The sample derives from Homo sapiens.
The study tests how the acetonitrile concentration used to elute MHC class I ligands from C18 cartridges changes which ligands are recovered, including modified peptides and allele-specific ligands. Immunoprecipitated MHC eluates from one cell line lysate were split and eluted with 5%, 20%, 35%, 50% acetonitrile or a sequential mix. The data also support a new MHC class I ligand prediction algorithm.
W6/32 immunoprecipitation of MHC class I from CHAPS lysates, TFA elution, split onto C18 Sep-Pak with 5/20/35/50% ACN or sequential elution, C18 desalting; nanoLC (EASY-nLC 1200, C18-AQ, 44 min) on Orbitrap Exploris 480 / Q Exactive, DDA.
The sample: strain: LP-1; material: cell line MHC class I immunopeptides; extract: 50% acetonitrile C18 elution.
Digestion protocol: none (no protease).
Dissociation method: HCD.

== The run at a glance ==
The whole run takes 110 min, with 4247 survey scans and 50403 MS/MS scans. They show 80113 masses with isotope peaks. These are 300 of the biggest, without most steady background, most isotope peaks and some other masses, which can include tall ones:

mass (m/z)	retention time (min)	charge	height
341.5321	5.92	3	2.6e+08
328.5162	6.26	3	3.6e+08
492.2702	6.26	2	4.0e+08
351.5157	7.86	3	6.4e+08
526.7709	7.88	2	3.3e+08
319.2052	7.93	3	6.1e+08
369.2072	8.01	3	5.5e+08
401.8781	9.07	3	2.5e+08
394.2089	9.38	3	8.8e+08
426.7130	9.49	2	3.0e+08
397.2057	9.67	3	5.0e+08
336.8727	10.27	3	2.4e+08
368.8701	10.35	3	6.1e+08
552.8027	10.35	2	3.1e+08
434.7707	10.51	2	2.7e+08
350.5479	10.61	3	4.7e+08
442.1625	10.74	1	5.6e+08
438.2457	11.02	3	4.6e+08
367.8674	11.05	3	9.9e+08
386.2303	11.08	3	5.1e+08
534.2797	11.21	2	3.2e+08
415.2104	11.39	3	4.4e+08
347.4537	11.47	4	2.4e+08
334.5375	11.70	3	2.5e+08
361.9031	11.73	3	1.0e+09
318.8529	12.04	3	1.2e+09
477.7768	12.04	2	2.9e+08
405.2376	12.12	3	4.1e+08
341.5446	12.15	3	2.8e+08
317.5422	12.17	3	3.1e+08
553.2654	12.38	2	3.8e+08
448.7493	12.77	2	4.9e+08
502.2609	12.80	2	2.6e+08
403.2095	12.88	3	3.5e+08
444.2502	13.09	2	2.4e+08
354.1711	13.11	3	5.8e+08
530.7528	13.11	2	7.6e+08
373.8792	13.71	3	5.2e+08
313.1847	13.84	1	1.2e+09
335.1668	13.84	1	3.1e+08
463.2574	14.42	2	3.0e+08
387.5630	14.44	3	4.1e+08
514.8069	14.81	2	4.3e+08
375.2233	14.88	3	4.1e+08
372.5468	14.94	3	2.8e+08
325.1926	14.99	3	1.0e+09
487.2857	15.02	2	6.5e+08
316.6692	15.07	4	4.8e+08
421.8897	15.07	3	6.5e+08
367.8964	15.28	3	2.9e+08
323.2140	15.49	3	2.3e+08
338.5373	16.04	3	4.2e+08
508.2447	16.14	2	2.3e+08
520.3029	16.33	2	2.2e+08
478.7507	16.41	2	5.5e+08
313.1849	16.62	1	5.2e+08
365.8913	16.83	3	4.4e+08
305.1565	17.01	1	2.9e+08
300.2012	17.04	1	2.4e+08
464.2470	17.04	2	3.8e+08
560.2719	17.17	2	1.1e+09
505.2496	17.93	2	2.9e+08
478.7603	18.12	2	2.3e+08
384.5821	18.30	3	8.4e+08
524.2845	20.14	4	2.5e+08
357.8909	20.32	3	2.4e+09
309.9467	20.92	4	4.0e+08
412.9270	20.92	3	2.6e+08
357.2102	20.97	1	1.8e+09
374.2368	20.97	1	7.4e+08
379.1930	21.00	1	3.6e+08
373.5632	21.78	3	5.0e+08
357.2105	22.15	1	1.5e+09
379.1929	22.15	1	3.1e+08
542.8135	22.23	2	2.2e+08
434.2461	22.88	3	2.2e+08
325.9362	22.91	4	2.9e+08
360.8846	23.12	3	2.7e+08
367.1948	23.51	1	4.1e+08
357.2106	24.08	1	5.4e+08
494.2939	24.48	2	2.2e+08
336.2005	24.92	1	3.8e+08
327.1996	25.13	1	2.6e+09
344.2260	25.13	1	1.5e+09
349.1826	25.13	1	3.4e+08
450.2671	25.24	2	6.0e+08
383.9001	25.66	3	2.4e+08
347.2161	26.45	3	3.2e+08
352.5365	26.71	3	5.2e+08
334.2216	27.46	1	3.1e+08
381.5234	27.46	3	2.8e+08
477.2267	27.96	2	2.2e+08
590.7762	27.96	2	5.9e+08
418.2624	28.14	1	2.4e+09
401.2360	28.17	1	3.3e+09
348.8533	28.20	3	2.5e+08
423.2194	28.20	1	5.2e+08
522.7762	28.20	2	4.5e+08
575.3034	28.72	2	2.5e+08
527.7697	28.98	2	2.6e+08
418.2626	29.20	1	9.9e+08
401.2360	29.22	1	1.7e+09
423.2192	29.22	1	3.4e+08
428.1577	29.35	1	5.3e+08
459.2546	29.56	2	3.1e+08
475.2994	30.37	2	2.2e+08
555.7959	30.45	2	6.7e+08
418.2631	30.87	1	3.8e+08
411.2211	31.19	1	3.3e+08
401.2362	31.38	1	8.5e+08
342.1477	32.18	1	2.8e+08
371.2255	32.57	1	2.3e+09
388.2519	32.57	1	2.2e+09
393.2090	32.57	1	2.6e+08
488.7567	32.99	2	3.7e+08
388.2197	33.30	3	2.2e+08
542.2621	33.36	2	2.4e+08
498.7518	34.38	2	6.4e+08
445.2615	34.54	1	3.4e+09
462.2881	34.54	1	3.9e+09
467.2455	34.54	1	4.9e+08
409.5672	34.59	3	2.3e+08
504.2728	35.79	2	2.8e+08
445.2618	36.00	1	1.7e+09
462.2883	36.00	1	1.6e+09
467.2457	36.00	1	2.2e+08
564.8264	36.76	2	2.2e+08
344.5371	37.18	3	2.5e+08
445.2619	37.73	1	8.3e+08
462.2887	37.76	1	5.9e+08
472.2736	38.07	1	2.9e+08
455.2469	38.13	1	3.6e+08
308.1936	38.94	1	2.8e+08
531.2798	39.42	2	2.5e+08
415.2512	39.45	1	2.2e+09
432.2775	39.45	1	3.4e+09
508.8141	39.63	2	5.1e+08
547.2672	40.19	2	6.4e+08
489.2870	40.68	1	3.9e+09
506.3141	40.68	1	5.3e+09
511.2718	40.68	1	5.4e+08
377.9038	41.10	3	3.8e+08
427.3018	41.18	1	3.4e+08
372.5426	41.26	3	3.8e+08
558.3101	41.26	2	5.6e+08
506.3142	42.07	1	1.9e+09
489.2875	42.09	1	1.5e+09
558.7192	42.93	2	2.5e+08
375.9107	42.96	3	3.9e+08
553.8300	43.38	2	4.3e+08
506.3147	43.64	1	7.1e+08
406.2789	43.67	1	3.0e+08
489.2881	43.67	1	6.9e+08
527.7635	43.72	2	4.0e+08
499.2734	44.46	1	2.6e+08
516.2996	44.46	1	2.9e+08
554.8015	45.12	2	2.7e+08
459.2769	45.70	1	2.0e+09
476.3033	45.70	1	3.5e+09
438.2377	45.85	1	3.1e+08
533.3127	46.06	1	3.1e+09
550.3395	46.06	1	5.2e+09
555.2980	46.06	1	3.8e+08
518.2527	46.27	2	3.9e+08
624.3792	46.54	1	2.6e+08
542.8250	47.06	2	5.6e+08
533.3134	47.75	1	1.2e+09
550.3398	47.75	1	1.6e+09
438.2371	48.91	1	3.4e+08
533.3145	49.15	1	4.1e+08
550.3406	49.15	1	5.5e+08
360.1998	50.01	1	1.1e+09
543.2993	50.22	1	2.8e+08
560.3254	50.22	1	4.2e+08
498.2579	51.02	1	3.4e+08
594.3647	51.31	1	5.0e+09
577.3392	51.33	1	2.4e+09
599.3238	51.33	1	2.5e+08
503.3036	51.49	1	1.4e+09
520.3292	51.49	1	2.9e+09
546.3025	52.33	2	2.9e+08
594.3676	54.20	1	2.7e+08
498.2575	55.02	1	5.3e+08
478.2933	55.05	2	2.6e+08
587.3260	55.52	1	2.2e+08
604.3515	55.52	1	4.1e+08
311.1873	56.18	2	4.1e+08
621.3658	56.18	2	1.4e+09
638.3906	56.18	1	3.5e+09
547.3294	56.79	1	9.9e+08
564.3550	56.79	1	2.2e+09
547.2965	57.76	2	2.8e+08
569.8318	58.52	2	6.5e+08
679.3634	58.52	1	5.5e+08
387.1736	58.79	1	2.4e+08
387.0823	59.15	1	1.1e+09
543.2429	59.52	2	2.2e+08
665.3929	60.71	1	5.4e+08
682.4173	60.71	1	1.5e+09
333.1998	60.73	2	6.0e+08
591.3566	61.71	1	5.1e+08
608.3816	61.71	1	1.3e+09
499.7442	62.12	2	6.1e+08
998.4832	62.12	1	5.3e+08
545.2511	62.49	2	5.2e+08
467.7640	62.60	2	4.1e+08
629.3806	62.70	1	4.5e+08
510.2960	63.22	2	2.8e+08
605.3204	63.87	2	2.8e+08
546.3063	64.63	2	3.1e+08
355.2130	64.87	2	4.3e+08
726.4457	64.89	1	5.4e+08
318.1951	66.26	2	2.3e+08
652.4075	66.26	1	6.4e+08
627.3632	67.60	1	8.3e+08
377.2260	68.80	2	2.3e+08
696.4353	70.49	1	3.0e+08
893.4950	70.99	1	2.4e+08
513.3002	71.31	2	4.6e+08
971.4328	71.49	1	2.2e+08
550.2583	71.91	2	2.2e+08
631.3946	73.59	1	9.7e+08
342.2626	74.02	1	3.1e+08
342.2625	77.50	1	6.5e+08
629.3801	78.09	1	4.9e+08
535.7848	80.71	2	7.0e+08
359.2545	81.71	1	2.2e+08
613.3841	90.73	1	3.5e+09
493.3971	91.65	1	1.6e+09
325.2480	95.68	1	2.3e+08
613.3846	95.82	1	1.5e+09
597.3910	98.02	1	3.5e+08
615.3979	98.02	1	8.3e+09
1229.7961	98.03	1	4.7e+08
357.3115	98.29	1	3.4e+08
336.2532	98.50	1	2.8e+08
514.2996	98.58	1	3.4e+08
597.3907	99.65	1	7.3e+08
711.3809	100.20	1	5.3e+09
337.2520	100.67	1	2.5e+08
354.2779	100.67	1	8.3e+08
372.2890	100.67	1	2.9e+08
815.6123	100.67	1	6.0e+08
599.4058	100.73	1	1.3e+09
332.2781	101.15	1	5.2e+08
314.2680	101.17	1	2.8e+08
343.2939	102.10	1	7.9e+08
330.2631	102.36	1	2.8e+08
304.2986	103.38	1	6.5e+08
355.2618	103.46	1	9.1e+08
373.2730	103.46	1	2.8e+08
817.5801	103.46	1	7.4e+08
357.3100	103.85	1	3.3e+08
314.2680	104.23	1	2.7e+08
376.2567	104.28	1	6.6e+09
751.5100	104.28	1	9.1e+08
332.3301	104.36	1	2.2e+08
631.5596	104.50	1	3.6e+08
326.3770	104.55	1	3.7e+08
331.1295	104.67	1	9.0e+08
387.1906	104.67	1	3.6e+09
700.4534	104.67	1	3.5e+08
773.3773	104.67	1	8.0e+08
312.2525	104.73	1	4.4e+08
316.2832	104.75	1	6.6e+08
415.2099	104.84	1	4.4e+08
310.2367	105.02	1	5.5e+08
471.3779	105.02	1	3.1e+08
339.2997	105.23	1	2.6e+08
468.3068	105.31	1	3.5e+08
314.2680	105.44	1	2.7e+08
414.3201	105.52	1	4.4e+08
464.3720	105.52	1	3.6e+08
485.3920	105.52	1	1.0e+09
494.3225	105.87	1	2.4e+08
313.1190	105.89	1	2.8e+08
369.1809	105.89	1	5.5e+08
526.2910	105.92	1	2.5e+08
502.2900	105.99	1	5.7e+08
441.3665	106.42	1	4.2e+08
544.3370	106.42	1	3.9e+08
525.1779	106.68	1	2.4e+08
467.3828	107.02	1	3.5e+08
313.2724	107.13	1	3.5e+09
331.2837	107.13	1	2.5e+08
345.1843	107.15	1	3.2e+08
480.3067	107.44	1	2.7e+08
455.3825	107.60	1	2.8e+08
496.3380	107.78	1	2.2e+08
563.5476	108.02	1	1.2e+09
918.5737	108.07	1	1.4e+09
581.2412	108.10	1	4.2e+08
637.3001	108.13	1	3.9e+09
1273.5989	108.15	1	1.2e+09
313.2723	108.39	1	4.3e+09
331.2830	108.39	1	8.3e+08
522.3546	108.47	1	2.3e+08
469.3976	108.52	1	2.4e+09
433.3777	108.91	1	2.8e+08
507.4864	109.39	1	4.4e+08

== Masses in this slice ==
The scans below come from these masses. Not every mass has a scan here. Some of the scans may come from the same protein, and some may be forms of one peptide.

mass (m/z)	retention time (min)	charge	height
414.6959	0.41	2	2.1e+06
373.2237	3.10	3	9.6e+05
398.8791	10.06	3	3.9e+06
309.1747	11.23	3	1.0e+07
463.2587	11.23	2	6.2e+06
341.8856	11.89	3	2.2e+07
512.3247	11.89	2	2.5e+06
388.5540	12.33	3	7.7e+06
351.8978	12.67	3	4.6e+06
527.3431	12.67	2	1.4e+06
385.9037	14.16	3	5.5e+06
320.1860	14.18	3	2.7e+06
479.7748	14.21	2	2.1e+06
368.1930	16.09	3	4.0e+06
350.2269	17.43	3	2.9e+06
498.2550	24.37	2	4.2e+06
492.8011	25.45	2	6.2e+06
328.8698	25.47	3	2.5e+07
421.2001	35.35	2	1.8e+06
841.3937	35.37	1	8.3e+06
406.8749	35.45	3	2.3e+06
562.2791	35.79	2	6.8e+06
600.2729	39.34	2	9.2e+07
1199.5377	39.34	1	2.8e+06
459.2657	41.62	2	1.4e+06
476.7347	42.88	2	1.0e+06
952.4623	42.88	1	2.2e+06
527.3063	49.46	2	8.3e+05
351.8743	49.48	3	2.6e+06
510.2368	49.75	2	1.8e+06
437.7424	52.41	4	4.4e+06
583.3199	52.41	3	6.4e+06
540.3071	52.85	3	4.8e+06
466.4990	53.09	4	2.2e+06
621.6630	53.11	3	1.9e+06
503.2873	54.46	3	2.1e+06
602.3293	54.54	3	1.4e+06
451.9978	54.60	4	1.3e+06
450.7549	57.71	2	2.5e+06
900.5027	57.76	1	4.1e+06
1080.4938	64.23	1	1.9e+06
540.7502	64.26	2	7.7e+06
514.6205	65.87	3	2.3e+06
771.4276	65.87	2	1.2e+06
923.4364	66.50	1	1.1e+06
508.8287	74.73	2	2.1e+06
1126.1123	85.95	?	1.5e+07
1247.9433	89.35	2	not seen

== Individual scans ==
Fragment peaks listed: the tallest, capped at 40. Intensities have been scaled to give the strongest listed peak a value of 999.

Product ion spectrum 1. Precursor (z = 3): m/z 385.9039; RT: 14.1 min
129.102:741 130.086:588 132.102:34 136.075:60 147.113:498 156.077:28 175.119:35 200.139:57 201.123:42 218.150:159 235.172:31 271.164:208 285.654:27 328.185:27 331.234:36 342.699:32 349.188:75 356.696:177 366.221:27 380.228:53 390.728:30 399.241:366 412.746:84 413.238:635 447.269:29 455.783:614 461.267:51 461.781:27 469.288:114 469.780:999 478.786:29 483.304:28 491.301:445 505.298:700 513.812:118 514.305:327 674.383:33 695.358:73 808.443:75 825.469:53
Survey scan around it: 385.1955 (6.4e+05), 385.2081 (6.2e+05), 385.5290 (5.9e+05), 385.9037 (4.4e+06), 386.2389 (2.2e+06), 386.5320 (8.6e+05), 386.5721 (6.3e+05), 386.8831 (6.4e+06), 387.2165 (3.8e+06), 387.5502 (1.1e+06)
Leading candidate: RLRDNGLLAK (very strong)
Explained peaks: 129.102 [y1-H2O], 130.086 [y1-NH3], 147.113 [y1], 200.139 [y2-H2O], 201.123 [y2-NH3], 218.150 [y2], 271.164 [b4^2], 328.185 [b5^2], 331.234 [y3], 356.696 [b6^2], 380.228 [prec-NH3^3], 413.238 [b7^2], 461.267 [b8-NH3^2], 469.780 [b8^2], 505.298 [b9^2], 695.358 [b6-NH3], 808.443 [b7-NH3], 825.469 [b7]

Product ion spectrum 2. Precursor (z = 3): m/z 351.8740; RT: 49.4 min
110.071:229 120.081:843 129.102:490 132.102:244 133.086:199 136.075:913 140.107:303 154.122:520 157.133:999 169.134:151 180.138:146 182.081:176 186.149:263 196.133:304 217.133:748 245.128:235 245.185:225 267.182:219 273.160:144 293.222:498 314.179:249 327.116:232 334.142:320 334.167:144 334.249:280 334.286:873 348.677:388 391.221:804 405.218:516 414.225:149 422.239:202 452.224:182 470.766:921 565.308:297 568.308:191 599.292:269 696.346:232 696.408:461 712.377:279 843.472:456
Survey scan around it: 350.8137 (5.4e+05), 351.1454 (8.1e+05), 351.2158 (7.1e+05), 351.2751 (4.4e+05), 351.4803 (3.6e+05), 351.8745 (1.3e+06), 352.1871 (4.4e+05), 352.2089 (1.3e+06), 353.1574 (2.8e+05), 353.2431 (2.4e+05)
Leading candidate: LPFKEGHIL (very strong)
Explained peaks: 110.071 [immonium H], 120.081 [immonium F], 132.102 [y1], 245.185 [y2], 314.179 [y8^3], 405.218 [b7^2], 422.239 [y7^2], 452.224 [int(KEGH)], 470.766 [y8^2], 568.308 [y5], 696.346 [int(PFKEGH)], 696.408 [y6], 843.472 [y7]

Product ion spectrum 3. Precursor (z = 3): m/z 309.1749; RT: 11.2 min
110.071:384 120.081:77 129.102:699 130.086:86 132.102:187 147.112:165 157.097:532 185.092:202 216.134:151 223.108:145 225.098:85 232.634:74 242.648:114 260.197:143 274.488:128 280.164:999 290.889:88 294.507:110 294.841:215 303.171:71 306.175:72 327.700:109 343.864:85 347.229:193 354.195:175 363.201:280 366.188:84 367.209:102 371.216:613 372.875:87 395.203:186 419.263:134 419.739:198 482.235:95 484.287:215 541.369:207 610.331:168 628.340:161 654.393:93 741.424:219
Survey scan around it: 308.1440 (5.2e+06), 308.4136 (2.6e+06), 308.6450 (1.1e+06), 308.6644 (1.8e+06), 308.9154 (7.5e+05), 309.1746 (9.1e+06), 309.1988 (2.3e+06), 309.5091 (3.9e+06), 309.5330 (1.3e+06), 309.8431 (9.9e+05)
Leading candidate: SPSGLHSKL (very strong)
Explained peaks: 110.071 [immonium H], 132.102 [y1], 157.097 [a2], 185.092 [b2], 216.134 [int(SK)], 225.098 [int(HS)], 242.648 [y4^2], 260.197 [y2], 280.164 [y8^3], 303.171 [prec-H2O^3], 327.700 [y6^2], 347.229 [y3], 371.216 [y7^2], 395.203 [int(SGLH)], 419.739 [y8^2], 484.287 [y4], 654.393 [y6], 741.424 [y7]

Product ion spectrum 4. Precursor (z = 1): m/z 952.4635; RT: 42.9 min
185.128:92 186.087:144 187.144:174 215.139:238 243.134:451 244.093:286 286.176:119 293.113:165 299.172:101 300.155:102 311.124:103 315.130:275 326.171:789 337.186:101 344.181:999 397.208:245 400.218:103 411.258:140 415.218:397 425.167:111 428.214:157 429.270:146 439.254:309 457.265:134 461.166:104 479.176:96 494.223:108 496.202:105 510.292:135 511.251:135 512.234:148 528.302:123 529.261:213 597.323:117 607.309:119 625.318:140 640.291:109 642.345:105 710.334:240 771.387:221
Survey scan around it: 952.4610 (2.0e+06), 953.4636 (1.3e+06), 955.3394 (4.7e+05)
Leading candidate: IETIANEY (very strong)
Explained peaks: 185.128 [int(IA)], 186.087 [int(AN)], 215.139 [a2], 243.134 [b2], 244.093 [int(NE)], 286.176 [int(TIA)], 293.113 [y2-H2O], 299.172 [int(IAN)], 311.124 [y2], 315.130 [int(ANE)], 344.181 [b3], 400.218 [int(TIAN)], 415.218 [int(ETIA)], 425.167 [y3], 428.214 [int(IANE)], 429.270 [a4], 439.254 [b4-H2O], 457.265 [b4], 479.176 [y4-NH3], 496.202 [y4], 510.292 [b5-H2O], 528.302 [b5], 625.318 [b6-NH3], 642.345 [b6], 710.334 [y6], 771.387 [b7]

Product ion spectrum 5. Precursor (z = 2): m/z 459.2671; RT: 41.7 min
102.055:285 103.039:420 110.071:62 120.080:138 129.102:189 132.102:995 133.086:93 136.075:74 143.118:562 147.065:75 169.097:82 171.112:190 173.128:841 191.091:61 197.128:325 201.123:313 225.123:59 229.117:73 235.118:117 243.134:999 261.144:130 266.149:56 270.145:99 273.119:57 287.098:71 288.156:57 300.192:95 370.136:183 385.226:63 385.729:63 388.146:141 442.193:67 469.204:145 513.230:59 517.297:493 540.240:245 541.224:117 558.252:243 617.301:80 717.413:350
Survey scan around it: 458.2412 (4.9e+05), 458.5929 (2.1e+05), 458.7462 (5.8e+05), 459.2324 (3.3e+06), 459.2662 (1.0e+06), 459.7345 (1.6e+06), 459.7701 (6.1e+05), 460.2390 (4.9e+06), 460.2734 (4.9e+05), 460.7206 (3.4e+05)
Leading candidate: not identified

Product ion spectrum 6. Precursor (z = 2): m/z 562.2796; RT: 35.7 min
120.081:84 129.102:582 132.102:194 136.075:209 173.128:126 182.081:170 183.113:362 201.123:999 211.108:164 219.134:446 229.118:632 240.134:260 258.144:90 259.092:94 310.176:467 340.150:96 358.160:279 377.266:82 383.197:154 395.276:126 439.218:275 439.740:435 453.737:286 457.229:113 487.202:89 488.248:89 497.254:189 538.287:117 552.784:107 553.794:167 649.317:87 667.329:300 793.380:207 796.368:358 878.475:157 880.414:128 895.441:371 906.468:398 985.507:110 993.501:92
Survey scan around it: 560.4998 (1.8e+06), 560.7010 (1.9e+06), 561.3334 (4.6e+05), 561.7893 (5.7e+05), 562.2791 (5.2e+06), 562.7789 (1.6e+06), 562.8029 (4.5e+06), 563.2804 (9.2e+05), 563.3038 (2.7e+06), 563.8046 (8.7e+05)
Leading candidate: EVVEEVEKY (very strong)
Explained peaks: 136.075 [immonium Y], 182.081 [y1], 201.123 [a2], 211.108 [b2-H2O], 229.118 [b2], 240.134 [int(EK-H2O)], 258.144 [int(EK)], 259.092 [int(EE)], 310.176 [y2], 340.150 [int(VEE-H2O)], 358.160 [int(VEE)], 439.218 [y3], 457.229 [b4], 487.202 [int(EEVE)], 538.287 [y4], 649.317 [y5-H2O], 667.329 [y5], 796.368 [y6], 895.441 [y7]

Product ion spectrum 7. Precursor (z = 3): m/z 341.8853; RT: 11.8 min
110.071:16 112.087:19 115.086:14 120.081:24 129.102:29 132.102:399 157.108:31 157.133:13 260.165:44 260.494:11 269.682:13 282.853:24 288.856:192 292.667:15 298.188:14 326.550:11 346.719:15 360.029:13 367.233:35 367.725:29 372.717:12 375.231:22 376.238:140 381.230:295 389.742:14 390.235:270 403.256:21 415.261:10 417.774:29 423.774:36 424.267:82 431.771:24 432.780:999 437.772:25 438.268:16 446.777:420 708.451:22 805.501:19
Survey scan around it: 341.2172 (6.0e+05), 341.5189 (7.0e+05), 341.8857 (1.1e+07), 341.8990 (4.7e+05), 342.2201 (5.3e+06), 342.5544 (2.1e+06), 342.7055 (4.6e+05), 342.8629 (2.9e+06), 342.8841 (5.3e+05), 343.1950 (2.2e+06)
Leading candidate: RPKRPGSLL (very strong)
Explained peaks: 112.087 [immonium R-NH3], 132.102 [y1], 269.682 [b4^2], 346.719 [b6^2], 381.230 [b7-H2O^2], 390.235 [b7^2], 437.772 [b8-H2O^2], 438.268 [b8-NH3^2], 446.777 [b8^2]

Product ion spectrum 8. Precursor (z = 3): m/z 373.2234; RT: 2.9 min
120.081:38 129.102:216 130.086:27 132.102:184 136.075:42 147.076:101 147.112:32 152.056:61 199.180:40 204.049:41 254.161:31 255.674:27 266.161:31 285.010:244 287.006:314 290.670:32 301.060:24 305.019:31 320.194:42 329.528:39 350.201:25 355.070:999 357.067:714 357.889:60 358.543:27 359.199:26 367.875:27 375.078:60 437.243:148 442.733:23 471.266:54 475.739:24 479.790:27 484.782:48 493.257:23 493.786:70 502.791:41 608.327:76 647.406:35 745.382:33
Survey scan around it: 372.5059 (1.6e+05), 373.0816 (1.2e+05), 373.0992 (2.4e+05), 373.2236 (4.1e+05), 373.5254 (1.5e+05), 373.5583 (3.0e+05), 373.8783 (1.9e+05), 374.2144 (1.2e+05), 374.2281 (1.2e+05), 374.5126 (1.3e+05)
Leading candidate: NRISHHKIL (very strong)
Explained peaks: 132.102 [y1], 255.674 [y4^2], 437.243 [b7^2], 471.266 [b4], 484.782 [b8-H2O^2], 493.786 [b8^2], 608.327 [b5], 647.406 [y5], 745.382 [b6]

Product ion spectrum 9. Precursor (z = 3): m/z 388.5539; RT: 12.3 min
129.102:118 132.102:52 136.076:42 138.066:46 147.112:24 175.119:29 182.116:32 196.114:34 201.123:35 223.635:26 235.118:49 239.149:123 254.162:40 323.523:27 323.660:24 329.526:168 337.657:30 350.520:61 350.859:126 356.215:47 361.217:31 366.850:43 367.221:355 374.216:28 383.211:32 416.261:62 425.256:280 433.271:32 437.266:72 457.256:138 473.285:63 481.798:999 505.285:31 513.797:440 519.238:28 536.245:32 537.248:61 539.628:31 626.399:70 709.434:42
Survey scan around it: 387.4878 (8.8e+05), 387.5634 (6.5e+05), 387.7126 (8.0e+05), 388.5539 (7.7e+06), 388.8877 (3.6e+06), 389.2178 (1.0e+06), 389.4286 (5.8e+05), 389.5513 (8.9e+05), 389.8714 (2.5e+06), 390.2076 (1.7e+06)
Leading candidate: HPRM[Oxidation]PLQRL (very strong)
Explained peaks: 132.102 [y1], 196.114 [b3^2], 235.118 [b2], 367.221 [prec-CH4SO^3], 416.261 [y3], 481.798 [y8-CH4SO^2], 505.285 [y8-NH3^2], 513.797 [y8^2], 626.399 [y5], 709.434 [y6-CH4SO]

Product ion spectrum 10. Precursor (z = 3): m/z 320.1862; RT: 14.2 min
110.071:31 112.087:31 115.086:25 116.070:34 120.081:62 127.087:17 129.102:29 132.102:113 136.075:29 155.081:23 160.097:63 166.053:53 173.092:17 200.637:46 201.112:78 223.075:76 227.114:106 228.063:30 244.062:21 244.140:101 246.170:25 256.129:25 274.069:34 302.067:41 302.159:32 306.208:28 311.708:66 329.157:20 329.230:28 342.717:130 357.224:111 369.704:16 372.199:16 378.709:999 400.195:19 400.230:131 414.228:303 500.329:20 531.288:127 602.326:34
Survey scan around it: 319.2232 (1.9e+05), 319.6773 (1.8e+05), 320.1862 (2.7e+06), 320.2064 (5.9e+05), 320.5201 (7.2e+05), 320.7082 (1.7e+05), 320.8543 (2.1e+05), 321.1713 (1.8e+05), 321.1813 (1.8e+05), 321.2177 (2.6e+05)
Leading candidate: SRLAGRDAL (very strong)
Explained peaks: 112.087 [immonium R-NH3], 132.102 [y1], 227.114 [b2-NH3], 244.140 [b2], 329.157 [int(GRD)], 329.230 [a3], 357.224 [b3], 369.704 [b7-H2O^2], 378.709 [b7^2], 400.195 [int(AGRD)], 414.228 [b8^2], 531.288 [y5], 602.326 [y6]

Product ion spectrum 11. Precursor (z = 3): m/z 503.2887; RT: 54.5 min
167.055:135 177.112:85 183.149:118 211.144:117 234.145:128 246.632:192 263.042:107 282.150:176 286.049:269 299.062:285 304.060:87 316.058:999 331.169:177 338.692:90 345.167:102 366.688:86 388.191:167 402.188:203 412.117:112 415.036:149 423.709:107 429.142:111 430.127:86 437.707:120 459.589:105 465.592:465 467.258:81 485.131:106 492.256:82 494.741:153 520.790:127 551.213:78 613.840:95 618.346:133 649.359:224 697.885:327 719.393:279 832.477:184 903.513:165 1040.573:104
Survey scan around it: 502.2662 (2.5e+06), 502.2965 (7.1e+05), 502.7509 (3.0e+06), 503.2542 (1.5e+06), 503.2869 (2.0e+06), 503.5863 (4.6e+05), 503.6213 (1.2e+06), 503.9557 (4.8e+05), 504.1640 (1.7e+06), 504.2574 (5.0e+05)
Leading candidate: LPASVHALTGVDLSK (strong)
Explained peaks: 183.149 [a2], 211.144 [b2], 234.145 [y2], 338.692 [b7^2], 465.592 [y14^3], 492.256 [int(PASVH)], 520.790 [y10^2], 613.840 [y12^2], 618.346 [y6], 649.359 [y13^2], 697.885 [y14^2], 719.393 [y7], 832.477 [y8], 903.513 [y9], 1040.573 [y10]

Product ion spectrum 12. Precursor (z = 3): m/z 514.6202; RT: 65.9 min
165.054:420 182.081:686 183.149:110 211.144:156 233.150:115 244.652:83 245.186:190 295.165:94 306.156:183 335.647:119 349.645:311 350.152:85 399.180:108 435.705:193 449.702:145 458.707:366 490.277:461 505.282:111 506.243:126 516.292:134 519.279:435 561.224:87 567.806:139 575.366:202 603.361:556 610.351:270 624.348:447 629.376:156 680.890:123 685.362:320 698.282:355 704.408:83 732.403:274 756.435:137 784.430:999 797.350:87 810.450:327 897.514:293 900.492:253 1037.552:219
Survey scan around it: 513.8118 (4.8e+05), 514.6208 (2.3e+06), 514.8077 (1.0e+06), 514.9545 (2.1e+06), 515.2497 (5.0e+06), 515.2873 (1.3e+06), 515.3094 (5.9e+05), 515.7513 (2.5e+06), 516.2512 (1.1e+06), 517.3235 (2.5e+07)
Leading candidate: RLYGLEPAHPLLY (very strong)
Explained peaks: 182.081 [y1], 183.149 [int(PL-CO)], 211.144 [int(PL)], 295.165 [y2], 306.156 [int(PAH)], 490.277 [b4], 516.292 [int(PAHPL)], 519.279 [b9^2], 567.806 [b10^2], 575.366 [a5], 603.361 [b5], 624.348 [b11^2], 629.376 [int(PAHPLL)], 680.890 [b12^2], 704.408 [a6], 732.403 [b6], 810.450 [y7], 900.492 [b8], 1037.552 [b9]

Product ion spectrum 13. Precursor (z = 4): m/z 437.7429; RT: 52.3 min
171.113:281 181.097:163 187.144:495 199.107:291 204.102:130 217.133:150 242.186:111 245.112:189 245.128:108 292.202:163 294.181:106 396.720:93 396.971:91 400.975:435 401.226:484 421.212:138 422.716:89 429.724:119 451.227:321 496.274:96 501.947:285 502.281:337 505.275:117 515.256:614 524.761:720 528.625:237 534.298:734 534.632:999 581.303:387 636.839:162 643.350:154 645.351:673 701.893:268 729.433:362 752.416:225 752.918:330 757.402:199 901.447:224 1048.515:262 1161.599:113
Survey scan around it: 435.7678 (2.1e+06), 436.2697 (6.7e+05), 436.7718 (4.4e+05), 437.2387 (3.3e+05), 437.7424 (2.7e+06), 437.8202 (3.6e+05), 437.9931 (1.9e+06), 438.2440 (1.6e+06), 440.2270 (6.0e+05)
Leading candidate: FPTIKIFGSNKNRPE (very strong)
Explained peaks: 171.113 [int(PT-CO)], 181.097 [int(PT-H2O)], 199.107 [int(PT)], 217.133 [a2], 242.186 [int(IK)], 245.112 [y2], 245.128 [b2], 294.181 [b5^2], 400.975 [y14^4], 401.226 [y14^4 iso1], 422.716 [y7^2], 451.227 [y8^2], 501.947 [b13^3], 502.281 [b13^3 iso1], 515.256 [y4], 524.761 [y9^2], 534.298 [b14^3], 534.632 [b14^3 iso1], 581.303 [y10^2], 636.839 [y11-NH3^2], 643.350 [y5], 645.351 [y11^2], 701.893 [y12^2], 752.416 [b13^2], 752.918 [b13^2 iso1], 901.447 [y8], 1048.515 [y9], 1161.599 [y10]

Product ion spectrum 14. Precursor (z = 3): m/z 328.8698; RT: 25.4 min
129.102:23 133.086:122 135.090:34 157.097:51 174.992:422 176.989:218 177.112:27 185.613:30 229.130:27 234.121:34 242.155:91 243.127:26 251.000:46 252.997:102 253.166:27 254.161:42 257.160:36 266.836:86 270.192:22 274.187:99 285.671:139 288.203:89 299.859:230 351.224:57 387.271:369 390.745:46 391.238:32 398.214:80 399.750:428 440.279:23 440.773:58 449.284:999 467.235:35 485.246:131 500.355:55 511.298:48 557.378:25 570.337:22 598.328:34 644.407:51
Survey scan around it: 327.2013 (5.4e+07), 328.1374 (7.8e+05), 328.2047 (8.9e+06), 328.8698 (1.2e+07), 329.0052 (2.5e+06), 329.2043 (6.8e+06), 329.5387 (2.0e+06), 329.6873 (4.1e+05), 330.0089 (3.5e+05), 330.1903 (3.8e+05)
Leading candidate: SPRSGLIRV (very strong)
Explained peaks: 157.097 [a2], 234.121 [b5-H2O^2], 243.127 [b5^2], 254.161 [int(PR)], 257.160 [y2-NH3], 270.192 [int(IR)], 274.187 [y2], 299.859 [y8^3], 387.271 [y3], 398.214 [int(PRSG)], 440.279 [y8-H2O^2], 440.773 [y8-NH3^2], 449.284 [y8^2], 467.235 [b5-H2O], 485.246 [b5], 500.355 [y4], 511.298 [int(PRSGL)], 557.378 [y5], 570.337 [a6], 598.328 [b6], 644.407 [y6]

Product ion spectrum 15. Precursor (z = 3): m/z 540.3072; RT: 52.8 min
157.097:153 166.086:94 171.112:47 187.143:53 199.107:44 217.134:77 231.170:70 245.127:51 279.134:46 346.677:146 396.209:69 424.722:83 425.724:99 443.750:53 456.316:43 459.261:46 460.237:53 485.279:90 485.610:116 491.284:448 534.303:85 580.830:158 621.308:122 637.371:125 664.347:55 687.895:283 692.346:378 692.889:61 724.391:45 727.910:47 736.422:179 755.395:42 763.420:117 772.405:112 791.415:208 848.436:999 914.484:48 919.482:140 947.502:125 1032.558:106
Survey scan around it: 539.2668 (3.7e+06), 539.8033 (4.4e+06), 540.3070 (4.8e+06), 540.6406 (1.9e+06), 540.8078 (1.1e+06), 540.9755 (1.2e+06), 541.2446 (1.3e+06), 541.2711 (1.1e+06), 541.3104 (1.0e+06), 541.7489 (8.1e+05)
Relative to scan 13, the neutral mass is about 129.04 Da lighter. Recurring here: scan 13's b2. Moved by the same mass, divided by the ion's charge: scan 13's y8 to 772.405 (y7 here), y9 to 919.482 (y8 here), y9^2 to 460.237 (y8^2 here), y10 to 1032.558 (y9 here), y11^2 to 580.830 (y10^2 here).
Leading candidate: FPTIKIFGSNKNRP (very strong)
Explained peaks: 217.134 [a2], 245.127 [b2], 456.316 [int(TIKI)], 459.261 [b4], 460.237 [y8^2], 491.284 [y13^3], 534.303 [prec-H2O^3], 580.830 [y10^2], 637.371 [y11^2], 687.895 [y12^2], 727.910 [y13-NH3^2], 736.422 [y13^2], 772.405 [y7], 919.482 [y8], 1032.558 [y9]

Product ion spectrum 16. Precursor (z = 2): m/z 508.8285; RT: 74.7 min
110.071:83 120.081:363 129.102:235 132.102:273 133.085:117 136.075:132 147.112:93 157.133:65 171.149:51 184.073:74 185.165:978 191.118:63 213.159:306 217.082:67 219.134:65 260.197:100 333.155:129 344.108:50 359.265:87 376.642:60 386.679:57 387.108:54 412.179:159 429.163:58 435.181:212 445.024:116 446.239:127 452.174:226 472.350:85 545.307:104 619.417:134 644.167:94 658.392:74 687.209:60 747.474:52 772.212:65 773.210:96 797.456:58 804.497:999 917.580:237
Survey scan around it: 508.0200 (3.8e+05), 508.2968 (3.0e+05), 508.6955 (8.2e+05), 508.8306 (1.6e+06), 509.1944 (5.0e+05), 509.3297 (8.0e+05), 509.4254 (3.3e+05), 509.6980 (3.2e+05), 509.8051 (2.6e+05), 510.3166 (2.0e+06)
Leading candidate: VLGQFLVLK (very strong)
Explained peaks: 120.081 [immonium F], 129.102 [y1-H2O], 147.112 [y1], 185.165 [a2], 213.159 [b2], 260.197 [y2], 333.155 [int(GQF)], 359.265 [y3], 446.239 [int(LGQF)], 472.350 [y4], 545.307 [b5], 619.417 [y5], 658.392 [b6], 747.474 [y6], 804.497 [y7], 917.580 [y8]

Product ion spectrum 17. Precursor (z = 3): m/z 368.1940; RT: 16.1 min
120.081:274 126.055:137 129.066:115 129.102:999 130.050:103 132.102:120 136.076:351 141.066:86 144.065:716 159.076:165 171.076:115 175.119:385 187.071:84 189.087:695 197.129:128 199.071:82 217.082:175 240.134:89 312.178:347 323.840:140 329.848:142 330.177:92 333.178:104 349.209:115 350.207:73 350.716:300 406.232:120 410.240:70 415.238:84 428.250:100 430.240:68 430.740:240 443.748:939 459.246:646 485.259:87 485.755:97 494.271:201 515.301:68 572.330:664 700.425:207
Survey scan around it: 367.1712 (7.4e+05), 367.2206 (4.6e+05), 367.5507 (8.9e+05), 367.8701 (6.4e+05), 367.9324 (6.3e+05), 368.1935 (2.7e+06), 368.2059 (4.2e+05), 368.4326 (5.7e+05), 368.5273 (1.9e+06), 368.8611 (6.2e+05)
Leading candidate: DTGEKLFHR (very strong)
Explained peaks: 120.081 [immonium F], 141.066 [int(TG-H2O)], 159.076 [int(TG)], 175.119 [y1], 187.071 [int(GE)], 189.087 [a2], 199.071 [b2-H2O], 217.082 [b2], 312.178 [y2], 329.848 [y8^3], 350.716 [y5^2], 406.232 [y6-H2O^2], 415.238 [y6^2], 428.250 [int(GEKL)], 443.748 [y7^2], 459.246 [y3], 485.755 [y8-NH3^2], 494.271 [y8^2], 572.330 [y4], 700.425 [y5]

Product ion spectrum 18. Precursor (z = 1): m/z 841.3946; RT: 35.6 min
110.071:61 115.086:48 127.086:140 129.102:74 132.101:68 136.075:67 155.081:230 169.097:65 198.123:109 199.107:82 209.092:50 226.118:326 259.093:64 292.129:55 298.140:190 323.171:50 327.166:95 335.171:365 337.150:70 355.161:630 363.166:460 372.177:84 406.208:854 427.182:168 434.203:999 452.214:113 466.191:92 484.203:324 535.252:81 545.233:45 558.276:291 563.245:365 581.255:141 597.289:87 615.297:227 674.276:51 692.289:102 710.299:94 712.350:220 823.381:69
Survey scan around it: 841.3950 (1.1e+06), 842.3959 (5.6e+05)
Leading candidate: EPGPAEEL (very strong)
Explained peaks: 127.086 [int(PG-CO)], 132.101 [y1], 155.081 [int(PG)], 169.097 [int(PA)], 199.107 [a2], 226.118 [int(GPA)], 259.093 [int(EE)], 298.140 [int(PAE)], 323.171 [int(PGPA)], 355.161 [int(GPAE)], 363.166 [b4-H2O], 372.177 [y3-H2O], 427.182 [int(PAEE)], 434.203 [b5-H2O], 452.214 [b5], 558.276 [y5], 563.245 [b6-H2O], 581.255 [b6], 597.289 [y6-H2O], 615.297 [y6], 692.289 [b7-H2O], 710.299 [b7], 712.350 [y7], 823.381 [prec-H2O]

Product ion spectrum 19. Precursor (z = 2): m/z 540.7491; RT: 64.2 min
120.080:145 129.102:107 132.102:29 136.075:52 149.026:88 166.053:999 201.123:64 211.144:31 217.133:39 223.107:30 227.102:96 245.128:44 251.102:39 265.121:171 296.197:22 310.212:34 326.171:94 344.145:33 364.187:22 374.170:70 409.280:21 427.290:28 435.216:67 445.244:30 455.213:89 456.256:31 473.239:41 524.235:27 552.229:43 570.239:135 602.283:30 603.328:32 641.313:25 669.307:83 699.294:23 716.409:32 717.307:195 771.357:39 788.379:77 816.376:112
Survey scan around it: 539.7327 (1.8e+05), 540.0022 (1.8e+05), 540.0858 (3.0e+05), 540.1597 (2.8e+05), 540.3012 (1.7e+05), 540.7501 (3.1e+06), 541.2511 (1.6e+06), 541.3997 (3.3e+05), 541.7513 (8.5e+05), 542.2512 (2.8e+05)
Leading candidate: FPEVEDVVM[Oxidation] (very strong)
Explained peaks: 120.080 [immonium F], 166.053 [y1], 201.123 [y2-CH4SO], 217.133 [a2], 227.102 [int(PE)], 245.128 [b2], 265.121 [y2], 326.171 [int(PEV)], 344.145 [int(VED)], 364.187 [y3], 374.170 [b3], 445.244 [a4], 455.213 [int(PEVE)], 473.239 [b4], 570.239 [int(PEVED)], 602.283 [b5], 669.307 [int(PEVEDV)], 699.294 [b6-H2O], 717.307 [b6], 788.379 [a7], 816.376 [b7]

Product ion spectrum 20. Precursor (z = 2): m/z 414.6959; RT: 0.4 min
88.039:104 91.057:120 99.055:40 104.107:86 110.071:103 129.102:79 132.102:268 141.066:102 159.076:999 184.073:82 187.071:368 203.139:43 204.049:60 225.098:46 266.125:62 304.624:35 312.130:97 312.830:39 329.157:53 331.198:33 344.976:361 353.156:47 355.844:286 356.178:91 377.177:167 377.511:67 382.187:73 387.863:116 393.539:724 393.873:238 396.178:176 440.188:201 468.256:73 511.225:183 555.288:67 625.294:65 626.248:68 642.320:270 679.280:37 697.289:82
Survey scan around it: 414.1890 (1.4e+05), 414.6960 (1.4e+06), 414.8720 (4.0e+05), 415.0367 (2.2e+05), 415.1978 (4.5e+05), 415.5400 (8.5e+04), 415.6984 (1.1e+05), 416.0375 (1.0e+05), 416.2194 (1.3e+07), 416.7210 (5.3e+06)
Leading candidate: DASSHQAL (very strong)
Explained peaks: 88.039 [a1], 110.071 [immonium H], 132.102 [y1], 159.076 [a2], 187.071 [b2], 203.139 [y2], 225.098 [int(SH)], 266.125 [int(HQ)], 304.624 [b6-H2O^2], 312.130 [int(SSH)], 331.198 [y3], 353.156 [int(SHQ)], 440.188 [int(SSHQ)], 468.256 [y4], 555.288 [y5], 625.294 [y6-NH3], 626.248 [b6], 642.320 [y6], 679.280 [b7-H2O], 697.289 [b7]

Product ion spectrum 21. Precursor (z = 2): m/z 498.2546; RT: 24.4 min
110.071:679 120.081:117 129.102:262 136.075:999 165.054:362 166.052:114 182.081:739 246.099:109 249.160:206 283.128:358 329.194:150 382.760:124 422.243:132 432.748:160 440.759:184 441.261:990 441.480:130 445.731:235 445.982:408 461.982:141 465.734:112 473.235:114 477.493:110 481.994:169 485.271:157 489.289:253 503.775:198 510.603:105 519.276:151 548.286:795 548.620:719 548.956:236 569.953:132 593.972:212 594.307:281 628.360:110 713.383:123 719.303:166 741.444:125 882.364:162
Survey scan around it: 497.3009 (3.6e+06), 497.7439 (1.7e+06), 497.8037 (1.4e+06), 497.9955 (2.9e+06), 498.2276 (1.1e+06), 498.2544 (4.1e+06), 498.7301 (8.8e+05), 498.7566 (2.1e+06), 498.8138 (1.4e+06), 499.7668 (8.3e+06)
Leading candidate: NEKIVETY (strong)
Explained peaks: 136.075 [immonium Y], 182.081 [y1], 283.128 [y2], 485.271 [b4], 713.383 [b6]

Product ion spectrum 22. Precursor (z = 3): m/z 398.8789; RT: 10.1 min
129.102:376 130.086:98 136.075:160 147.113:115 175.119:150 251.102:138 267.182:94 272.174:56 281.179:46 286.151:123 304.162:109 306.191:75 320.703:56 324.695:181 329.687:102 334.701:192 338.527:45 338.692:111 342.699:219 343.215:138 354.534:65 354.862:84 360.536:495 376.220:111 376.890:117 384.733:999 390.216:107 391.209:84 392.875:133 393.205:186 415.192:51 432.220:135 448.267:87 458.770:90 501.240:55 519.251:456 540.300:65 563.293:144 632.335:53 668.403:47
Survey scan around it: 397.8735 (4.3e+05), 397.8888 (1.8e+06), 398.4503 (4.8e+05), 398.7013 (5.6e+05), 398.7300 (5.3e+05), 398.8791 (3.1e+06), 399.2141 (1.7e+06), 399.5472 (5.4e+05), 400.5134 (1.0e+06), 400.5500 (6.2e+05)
Leading candidate: DYRKLSQER (very strong)
Explained peaks: 136.075 [immonium Y], 175.119 [y1], 251.102 [a2], 286.151 [y2-H2O], 304.162 [y2], 329.687 [b5-H2O^2], 338.692 [b5^2], 360.536 [y8^3], 392.875 [prec-H2O^3], 393.205 [prec-NH3^3], 415.192 [y3-NH3], 432.220 [y3], 448.267 [int(YRK)], 458.770 [y7^2], 501.240 [y4-H2O], 519.251 [y4], 540.300 [y8^2], 563.293 [b4], 632.335 [y5]

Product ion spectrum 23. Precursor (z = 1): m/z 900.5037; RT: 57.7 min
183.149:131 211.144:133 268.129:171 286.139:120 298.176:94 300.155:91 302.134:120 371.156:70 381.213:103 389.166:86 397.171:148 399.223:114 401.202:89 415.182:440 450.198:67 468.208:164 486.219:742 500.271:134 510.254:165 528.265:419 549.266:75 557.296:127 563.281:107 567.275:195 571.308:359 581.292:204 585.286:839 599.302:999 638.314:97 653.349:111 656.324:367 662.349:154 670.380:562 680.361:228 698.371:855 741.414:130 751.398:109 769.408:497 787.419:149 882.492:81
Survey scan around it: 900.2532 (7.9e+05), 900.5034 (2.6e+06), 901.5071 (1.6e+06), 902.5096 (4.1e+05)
Leading candidate: LPSTEAVAL (very strong)
Explained peaks: 183.149 [a2], 211.144 [b2], 268.129 [int(PST-H2O)], 286.139 [int(PST)], 298.176 [b3], 300.155 [int(EAV)], 302.134 [int(TEA)], 381.213 [b4-H2O], 389.166 [int(STEA)], 399.223 [b4], 401.202 [int(TEAV)], 415.182 [int(PSTE)], 486.219 [int(PSTEA)], 500.271 [a5], 510.254 [b5-H2O], 528.265 [b5], 571.308 [a6], 581.292 [b6-H2O], 585.286 [int(PSTEAV)], 599.302 [b6], 670.380 [a7], 680.361 [b7-H2O], 698.371 [b7], 741.414 [a8], 751.398 [b8-H2O], 769.408 [b8], 787.419 [y8], 882.492 [prec-H2O]

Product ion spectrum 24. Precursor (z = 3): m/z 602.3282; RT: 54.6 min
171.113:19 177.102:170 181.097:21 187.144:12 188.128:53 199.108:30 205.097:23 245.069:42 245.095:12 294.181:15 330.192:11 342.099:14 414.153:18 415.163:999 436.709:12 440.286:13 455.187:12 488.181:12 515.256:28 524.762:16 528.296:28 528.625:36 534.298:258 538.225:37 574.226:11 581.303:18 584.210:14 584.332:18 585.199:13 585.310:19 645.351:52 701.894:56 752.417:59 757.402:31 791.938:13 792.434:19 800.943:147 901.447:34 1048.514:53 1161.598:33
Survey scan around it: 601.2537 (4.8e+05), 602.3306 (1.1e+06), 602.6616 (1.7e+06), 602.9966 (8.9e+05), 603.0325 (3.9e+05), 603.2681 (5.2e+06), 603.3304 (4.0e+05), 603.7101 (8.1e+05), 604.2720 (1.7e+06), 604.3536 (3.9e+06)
Relative to scan 13, the neutral mass is about 57.02 Da heavier. Shared peaks include that scan's y4, y8, y9, y9^2, y10, y10^2, y11^2 and y12^2.
Leading candidate: GFPTIKIFGSNKNRPE (very strong)
Explained peaks: 177.102 [a2], 205.097 [b2], 440.286 [int(PTIK)], 515.256 [y4], 524.762 [y9^2], 534.298 [y14^3], 581.303 [y10^2], 645.351 [y11^2], 701.894 [y12^2], 752.417 [y13^2], 791.938 [y14-H2O^2], 792.434 [y14-NH3^2], 800.943 [y14^2], 901.447 [y8], 1048.514 [y9], 1161.598 [y10]

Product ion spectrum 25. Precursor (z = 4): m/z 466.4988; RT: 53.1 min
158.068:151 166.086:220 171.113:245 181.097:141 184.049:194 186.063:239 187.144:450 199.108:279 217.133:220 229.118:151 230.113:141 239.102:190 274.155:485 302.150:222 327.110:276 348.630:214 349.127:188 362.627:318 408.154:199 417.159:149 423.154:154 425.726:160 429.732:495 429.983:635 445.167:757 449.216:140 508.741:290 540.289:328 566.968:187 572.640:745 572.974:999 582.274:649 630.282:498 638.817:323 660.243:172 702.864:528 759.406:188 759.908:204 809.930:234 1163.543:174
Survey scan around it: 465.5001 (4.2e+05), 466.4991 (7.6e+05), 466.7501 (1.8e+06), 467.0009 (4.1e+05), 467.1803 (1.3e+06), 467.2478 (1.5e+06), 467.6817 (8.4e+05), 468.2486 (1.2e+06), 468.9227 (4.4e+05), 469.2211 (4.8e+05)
Against scan 13, the neutral mass is about 115.02 Da heavier. Moved by the same mass, divided by the ion's charge: that scan's y4 to 630.282 (y5 here), y8^2 to 508.741 (y9^2 here), y9 to 1163.543 (y10 here), y9^2 to 582.274 (y10^2 here), y10^2 to 638.817 (y11^2 here).
Leading candidate: FPTIKIFGSNKNRPED (very strong)
Explained peaks: 217.133 [a2], 429.732 [y15^4], 429.983 [y15^4 iso1], 508.741 [y9^2], 540.289 [y14^3], 572.640 [y15^3], 572.974 [y15^3 iso1], 582.274 [y10^2], 630.282 [y5], 638.817 [y11^2], 702.864 [y12^2], 759.406 [y13^2], 759.908 [y13^2 iso1], 809.930 [y14^2], 1163.543 [y10]

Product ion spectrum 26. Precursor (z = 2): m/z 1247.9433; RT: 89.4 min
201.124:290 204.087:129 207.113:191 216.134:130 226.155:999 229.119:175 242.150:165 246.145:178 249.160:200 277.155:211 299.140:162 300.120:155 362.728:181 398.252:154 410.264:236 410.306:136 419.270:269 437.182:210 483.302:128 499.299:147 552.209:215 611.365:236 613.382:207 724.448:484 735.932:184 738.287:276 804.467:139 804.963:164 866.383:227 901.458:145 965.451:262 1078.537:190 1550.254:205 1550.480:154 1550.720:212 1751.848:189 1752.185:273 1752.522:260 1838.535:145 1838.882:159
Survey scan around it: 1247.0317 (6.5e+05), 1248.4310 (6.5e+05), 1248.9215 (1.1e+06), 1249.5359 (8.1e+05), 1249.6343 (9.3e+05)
Leading candidate: none found

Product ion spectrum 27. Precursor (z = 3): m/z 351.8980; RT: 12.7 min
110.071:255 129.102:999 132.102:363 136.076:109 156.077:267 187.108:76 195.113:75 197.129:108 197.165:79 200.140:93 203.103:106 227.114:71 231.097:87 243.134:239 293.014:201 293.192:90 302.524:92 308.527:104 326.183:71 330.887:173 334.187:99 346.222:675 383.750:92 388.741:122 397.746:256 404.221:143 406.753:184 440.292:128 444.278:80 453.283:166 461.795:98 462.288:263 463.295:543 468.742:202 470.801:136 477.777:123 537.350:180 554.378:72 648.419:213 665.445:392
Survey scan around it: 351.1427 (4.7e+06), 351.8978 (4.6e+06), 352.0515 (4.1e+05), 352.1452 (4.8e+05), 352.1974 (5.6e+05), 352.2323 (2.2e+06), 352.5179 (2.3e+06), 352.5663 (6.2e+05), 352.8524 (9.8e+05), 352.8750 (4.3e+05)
Leading candidate: KIRPVAKEL (very strong)
Explained peaks: 132.102 [y1], 243.134 [y2-H2O], 346.222 [prec-NH3^3], 397.746 [y7-H2O^2], 406.753 [y7^2], 453.283 [b8-NH3^2], 461.795 [b8^2], 463.295 [y8^2], 648.419 [b6-NH3], 665.445 [b6]

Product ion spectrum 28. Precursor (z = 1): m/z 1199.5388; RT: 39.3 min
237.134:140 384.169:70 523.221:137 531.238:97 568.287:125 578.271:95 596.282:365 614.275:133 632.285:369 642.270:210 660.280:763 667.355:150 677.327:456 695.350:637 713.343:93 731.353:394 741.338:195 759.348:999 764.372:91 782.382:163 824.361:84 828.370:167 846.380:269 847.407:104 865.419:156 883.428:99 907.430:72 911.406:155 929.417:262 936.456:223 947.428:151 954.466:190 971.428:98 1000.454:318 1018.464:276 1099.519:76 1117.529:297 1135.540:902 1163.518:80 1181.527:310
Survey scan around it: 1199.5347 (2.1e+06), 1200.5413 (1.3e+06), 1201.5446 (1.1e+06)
Leading candidate: EVFM[Oxidation]HVSTAY (very strong)
Explained peaks: 237.134 [int(HV)], 384.169 [int(M[Oxidation]HV)], 523.221 [b4], 531.238 [int(VFM[Oxidation]H)], 596.282 [b5-CH4SO], 632.285 [a5], 642.270 [b5-H2O], 660.280 [b5], 677.327 [y6], 695.350 [b6-CH4SO], 731.353 [a6], 741.338 [b6-H2O], 759.348 [b6], 782.382 [b7-CH4SO], 824.361 [y7], 828.370 [b7-H2O], 846.380 [b7], 883.428 [b8-CH4SO], 907.430 [y8-CH4SO], 929.417 [b8-H2O], 947.428 [b8], 954.466 [b9-CH4SO], 971.428 [y8], 1000.454 [b9-H2O], 1018.464 [b9], 1135.540 [prec-CH4SO], 1181.527 [prec-H2O]

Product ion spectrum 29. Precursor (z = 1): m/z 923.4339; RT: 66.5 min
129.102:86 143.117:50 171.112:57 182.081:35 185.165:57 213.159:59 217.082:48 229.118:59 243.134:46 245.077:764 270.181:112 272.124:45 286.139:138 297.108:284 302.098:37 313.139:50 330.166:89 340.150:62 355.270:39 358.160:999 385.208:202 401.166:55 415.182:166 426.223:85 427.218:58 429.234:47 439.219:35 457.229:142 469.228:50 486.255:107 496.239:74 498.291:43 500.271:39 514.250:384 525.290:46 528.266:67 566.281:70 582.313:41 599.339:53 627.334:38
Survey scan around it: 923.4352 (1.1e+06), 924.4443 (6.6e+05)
Leading candidate: DELVGIDY (very strong)
Explained peaks: 143.117 [int(GI-CO)], 171.112 [int(GI)], 182.081 [y1], 185.165 [int(LV-CO)], 213.159 [int(LV)], 217.082 [a2], 229.118 [int(ID)], 243.134 [int(EL)], 245.077 [b2], 270.181 [int(LVG)], 286.139 [int(GID)], 297.108 [y2], 330.166 [a3], 358.160 [b3], 385.208 [int(VGID)], 429.234 [a4], 439.219 [b4-H2O], 457.229 [b4], 486.255 [a5], 496.239 [b5-H2O], 514.250 [b5], 566.281 [y5], 599.339 [a6], 627.334 [b6]

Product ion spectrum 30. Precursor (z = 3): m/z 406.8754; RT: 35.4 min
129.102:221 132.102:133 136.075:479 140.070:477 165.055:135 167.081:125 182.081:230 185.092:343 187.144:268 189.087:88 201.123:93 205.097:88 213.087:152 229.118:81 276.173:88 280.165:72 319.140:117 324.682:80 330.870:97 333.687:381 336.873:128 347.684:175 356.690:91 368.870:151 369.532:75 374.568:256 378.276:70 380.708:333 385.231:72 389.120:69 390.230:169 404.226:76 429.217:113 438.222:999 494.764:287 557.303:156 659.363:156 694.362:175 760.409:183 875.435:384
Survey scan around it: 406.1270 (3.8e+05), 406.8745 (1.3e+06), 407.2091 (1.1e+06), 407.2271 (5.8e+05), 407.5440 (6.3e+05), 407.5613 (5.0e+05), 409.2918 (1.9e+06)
Leading candidate: ETIDTARLHY (very strong)
Explained peaks: 136.075 [immonium Y], 182.081 [y1], 201.123 [int(ID-CO)], 213.087 [b2-H2O], 229.118 [int(ID)], 319.140 [y2], 380.708 [y6^2], 429.217 [y7-H2O^2], 438.222 [y7^2], 494.764 [y8^2], 659.363 [y5], 760.409 [y6], 875.435 [y7]

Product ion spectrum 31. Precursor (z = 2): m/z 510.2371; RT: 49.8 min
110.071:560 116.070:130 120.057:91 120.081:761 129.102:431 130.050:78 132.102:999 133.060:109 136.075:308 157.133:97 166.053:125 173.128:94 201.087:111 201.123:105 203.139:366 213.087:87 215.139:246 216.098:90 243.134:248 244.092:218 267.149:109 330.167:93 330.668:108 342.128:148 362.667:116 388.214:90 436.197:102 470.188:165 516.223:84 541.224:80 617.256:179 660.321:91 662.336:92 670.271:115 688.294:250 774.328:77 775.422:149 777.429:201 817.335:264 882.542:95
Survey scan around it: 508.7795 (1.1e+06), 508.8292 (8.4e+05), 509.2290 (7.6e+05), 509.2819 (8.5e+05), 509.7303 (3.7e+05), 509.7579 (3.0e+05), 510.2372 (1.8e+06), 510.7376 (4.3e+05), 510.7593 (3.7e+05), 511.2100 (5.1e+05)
Leading candidate: FPDEQAEAL (very strong)
Explained peaks: 120.081 [immonium F], 132.102 [y1], 203.139 [y2], 342.128 [int(PDE)], 470.188 [int(PDEQ)], 541.224 [int(PDEQA)], 617.256 [b5], 660.321 [y6], 670.271 [int(PDEQAE)], 688.294 [b6], 817.335 [b7]

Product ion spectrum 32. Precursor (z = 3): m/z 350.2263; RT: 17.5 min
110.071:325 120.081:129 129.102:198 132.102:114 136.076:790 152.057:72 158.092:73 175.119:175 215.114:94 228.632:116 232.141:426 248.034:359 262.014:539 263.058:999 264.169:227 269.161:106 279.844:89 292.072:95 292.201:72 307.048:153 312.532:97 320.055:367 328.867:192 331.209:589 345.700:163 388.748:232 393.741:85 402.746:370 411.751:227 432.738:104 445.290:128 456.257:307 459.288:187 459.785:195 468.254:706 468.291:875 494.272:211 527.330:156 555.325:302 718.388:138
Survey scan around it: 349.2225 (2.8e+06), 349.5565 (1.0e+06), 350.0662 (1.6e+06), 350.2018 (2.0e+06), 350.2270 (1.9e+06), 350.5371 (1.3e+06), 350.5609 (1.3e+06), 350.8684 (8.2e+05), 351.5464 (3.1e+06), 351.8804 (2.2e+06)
Leading candidate: LPRKAITHL (strong)
Explained peaks: 110.071 [immonium H], 132.102 [y1], 175.119 [b3-H2O^2], 269.161 [y2], 312.532 [y8^3], 459.288 [b8^2], 459.785 [y8-NH3^2], 468.291 [y8^2]
Further peaks fit a co-eluting peptide: LARDVYVGR, charge 3, m/z 350.20; its peaks: 232.141 [y2], 331.209 [y3], 456.257 [b4], 494.272 [y4], 555.325 [b5], 718.388 [b6]

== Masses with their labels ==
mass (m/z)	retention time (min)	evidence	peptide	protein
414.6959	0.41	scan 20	DASSHQAL	ZNF598
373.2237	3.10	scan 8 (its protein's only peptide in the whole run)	NRISHHKIL	ATP7A (rests on one peptide)
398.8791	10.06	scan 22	DYRKLSQER	TTLL12
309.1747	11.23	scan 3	SPSGLHSKL	POLR3E
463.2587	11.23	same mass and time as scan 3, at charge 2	SPSGLHSKL	POLR3E
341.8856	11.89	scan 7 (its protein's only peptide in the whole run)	RPKRPGSLL	ANO8 (rests on one peptide)
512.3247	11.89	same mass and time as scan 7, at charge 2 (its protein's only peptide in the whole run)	RPKRPGSLL	ANO8 (rests on one peptide)
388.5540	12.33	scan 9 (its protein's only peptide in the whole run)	HPRM[Oxidation]PLQRL	RNF44 (rests on one peptide)
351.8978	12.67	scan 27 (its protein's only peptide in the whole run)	KIRPVAKEL	KPTN (rests on one peptide)
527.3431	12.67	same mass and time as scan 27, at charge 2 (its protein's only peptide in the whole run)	KIRPVAKEL	KPTN (rests on one peptide)
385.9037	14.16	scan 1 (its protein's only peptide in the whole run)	RLRDNGLLAK	OAT (rests on one peptide)
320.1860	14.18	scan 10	SRLAGRDAL	SBF1
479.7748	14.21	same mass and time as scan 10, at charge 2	SRLAGRDAL	SBF1
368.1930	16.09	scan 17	DTGEKLFHR	CWF19L1
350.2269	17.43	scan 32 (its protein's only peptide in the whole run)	LPRKAITHL	ACTL10 (rests on one peptide)
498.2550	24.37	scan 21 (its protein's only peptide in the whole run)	NEKIVETY	TRIP11 (rests on one peptide)
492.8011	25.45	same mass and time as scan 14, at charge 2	SPRSGLIRV	GARS1
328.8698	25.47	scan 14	SPRSGLIRV	GARS1
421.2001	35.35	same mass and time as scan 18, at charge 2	EPGPAEEL	DHX8
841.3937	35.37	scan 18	EPGPAEEL	DHX8
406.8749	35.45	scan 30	ETIDTARLHY	HEATR5B
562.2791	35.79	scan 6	EVVEEVEKY	CWF19L1
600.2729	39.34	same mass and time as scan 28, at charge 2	EVFM[Oxidation]HVSTAY	FAR1
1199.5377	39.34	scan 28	EVFM[Oxidation]HVSTAY	FAR1
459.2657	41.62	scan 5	unknown	-
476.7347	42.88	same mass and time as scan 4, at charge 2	IETIANEY	HSPA4 (or a close relative)
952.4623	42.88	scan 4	IETIANEY	HSPA4 (or a close relative)
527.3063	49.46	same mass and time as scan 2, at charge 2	LPFKEGHIL	TGFBRAP1
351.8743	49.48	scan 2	LPFKEGHIL	TGFBRAP1
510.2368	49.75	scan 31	FPDEQAEAL	LONP1
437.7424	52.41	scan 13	FPTIKIFGSNKNRPE	PDIA6
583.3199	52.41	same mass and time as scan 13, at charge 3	FPTIKIFGSNKNRPE	PDIA6
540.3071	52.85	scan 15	FPTIKIFGSNKNRP	PDIA6
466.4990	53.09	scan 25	FPTIKIFGSNKNRPED	PDIA6
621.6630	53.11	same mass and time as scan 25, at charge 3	FPTIKIFGSNKNRPED	PDIA6
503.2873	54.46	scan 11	LPASVHALTGVDLSK	-
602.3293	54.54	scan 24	GFPTIKIFGSNKNRPE	PDIA6
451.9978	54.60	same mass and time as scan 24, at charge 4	GFPTIKIFGSNKNRPE	PDIA6
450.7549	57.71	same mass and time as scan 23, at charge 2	LPSTEAVAL	TTLL12
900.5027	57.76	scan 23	LPSTEAVAL	TTLL12
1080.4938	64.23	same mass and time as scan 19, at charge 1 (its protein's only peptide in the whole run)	FPEVEDVVM[Oxidation]	EIF2S1 (rests on one peptide)
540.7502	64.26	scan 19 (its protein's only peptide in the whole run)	FPEVEDVVM[Oxidation]	EIF2S1 (rests on one peptide)
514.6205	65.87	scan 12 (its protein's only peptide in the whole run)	RLYGLEPAHPLLY	FBRS (rests on one peptide)
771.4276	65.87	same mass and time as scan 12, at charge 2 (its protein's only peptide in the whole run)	RLYGLEPAHPLLY	FBRS (rests on one peptide)
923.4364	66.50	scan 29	DELVGIDY	PLTP
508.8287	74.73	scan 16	VLGQFLVLK	BANF1
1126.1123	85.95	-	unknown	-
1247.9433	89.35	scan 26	unknown	-

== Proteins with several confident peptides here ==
- Scans 6 and 17: 2 peptides of CWF19-like protein 1 (CWF19L1, Q69YN2). These scans cover residues 380-388 and 472-480 of its 538 residues.
- Scans 13, 15, 24 and 25: 4 peptides of Protein disulfide-isomerase A6 (PDIA6, Q15084). These scans cover residues 97-113 of its 440 residues.
- Scans 22 and 23: 2 peptides of Tubulin--tyrosine ligase-like protein 12 (TTLL12, Q14166). These scans cover residues 157-165 and 343-351 of its 644 residues.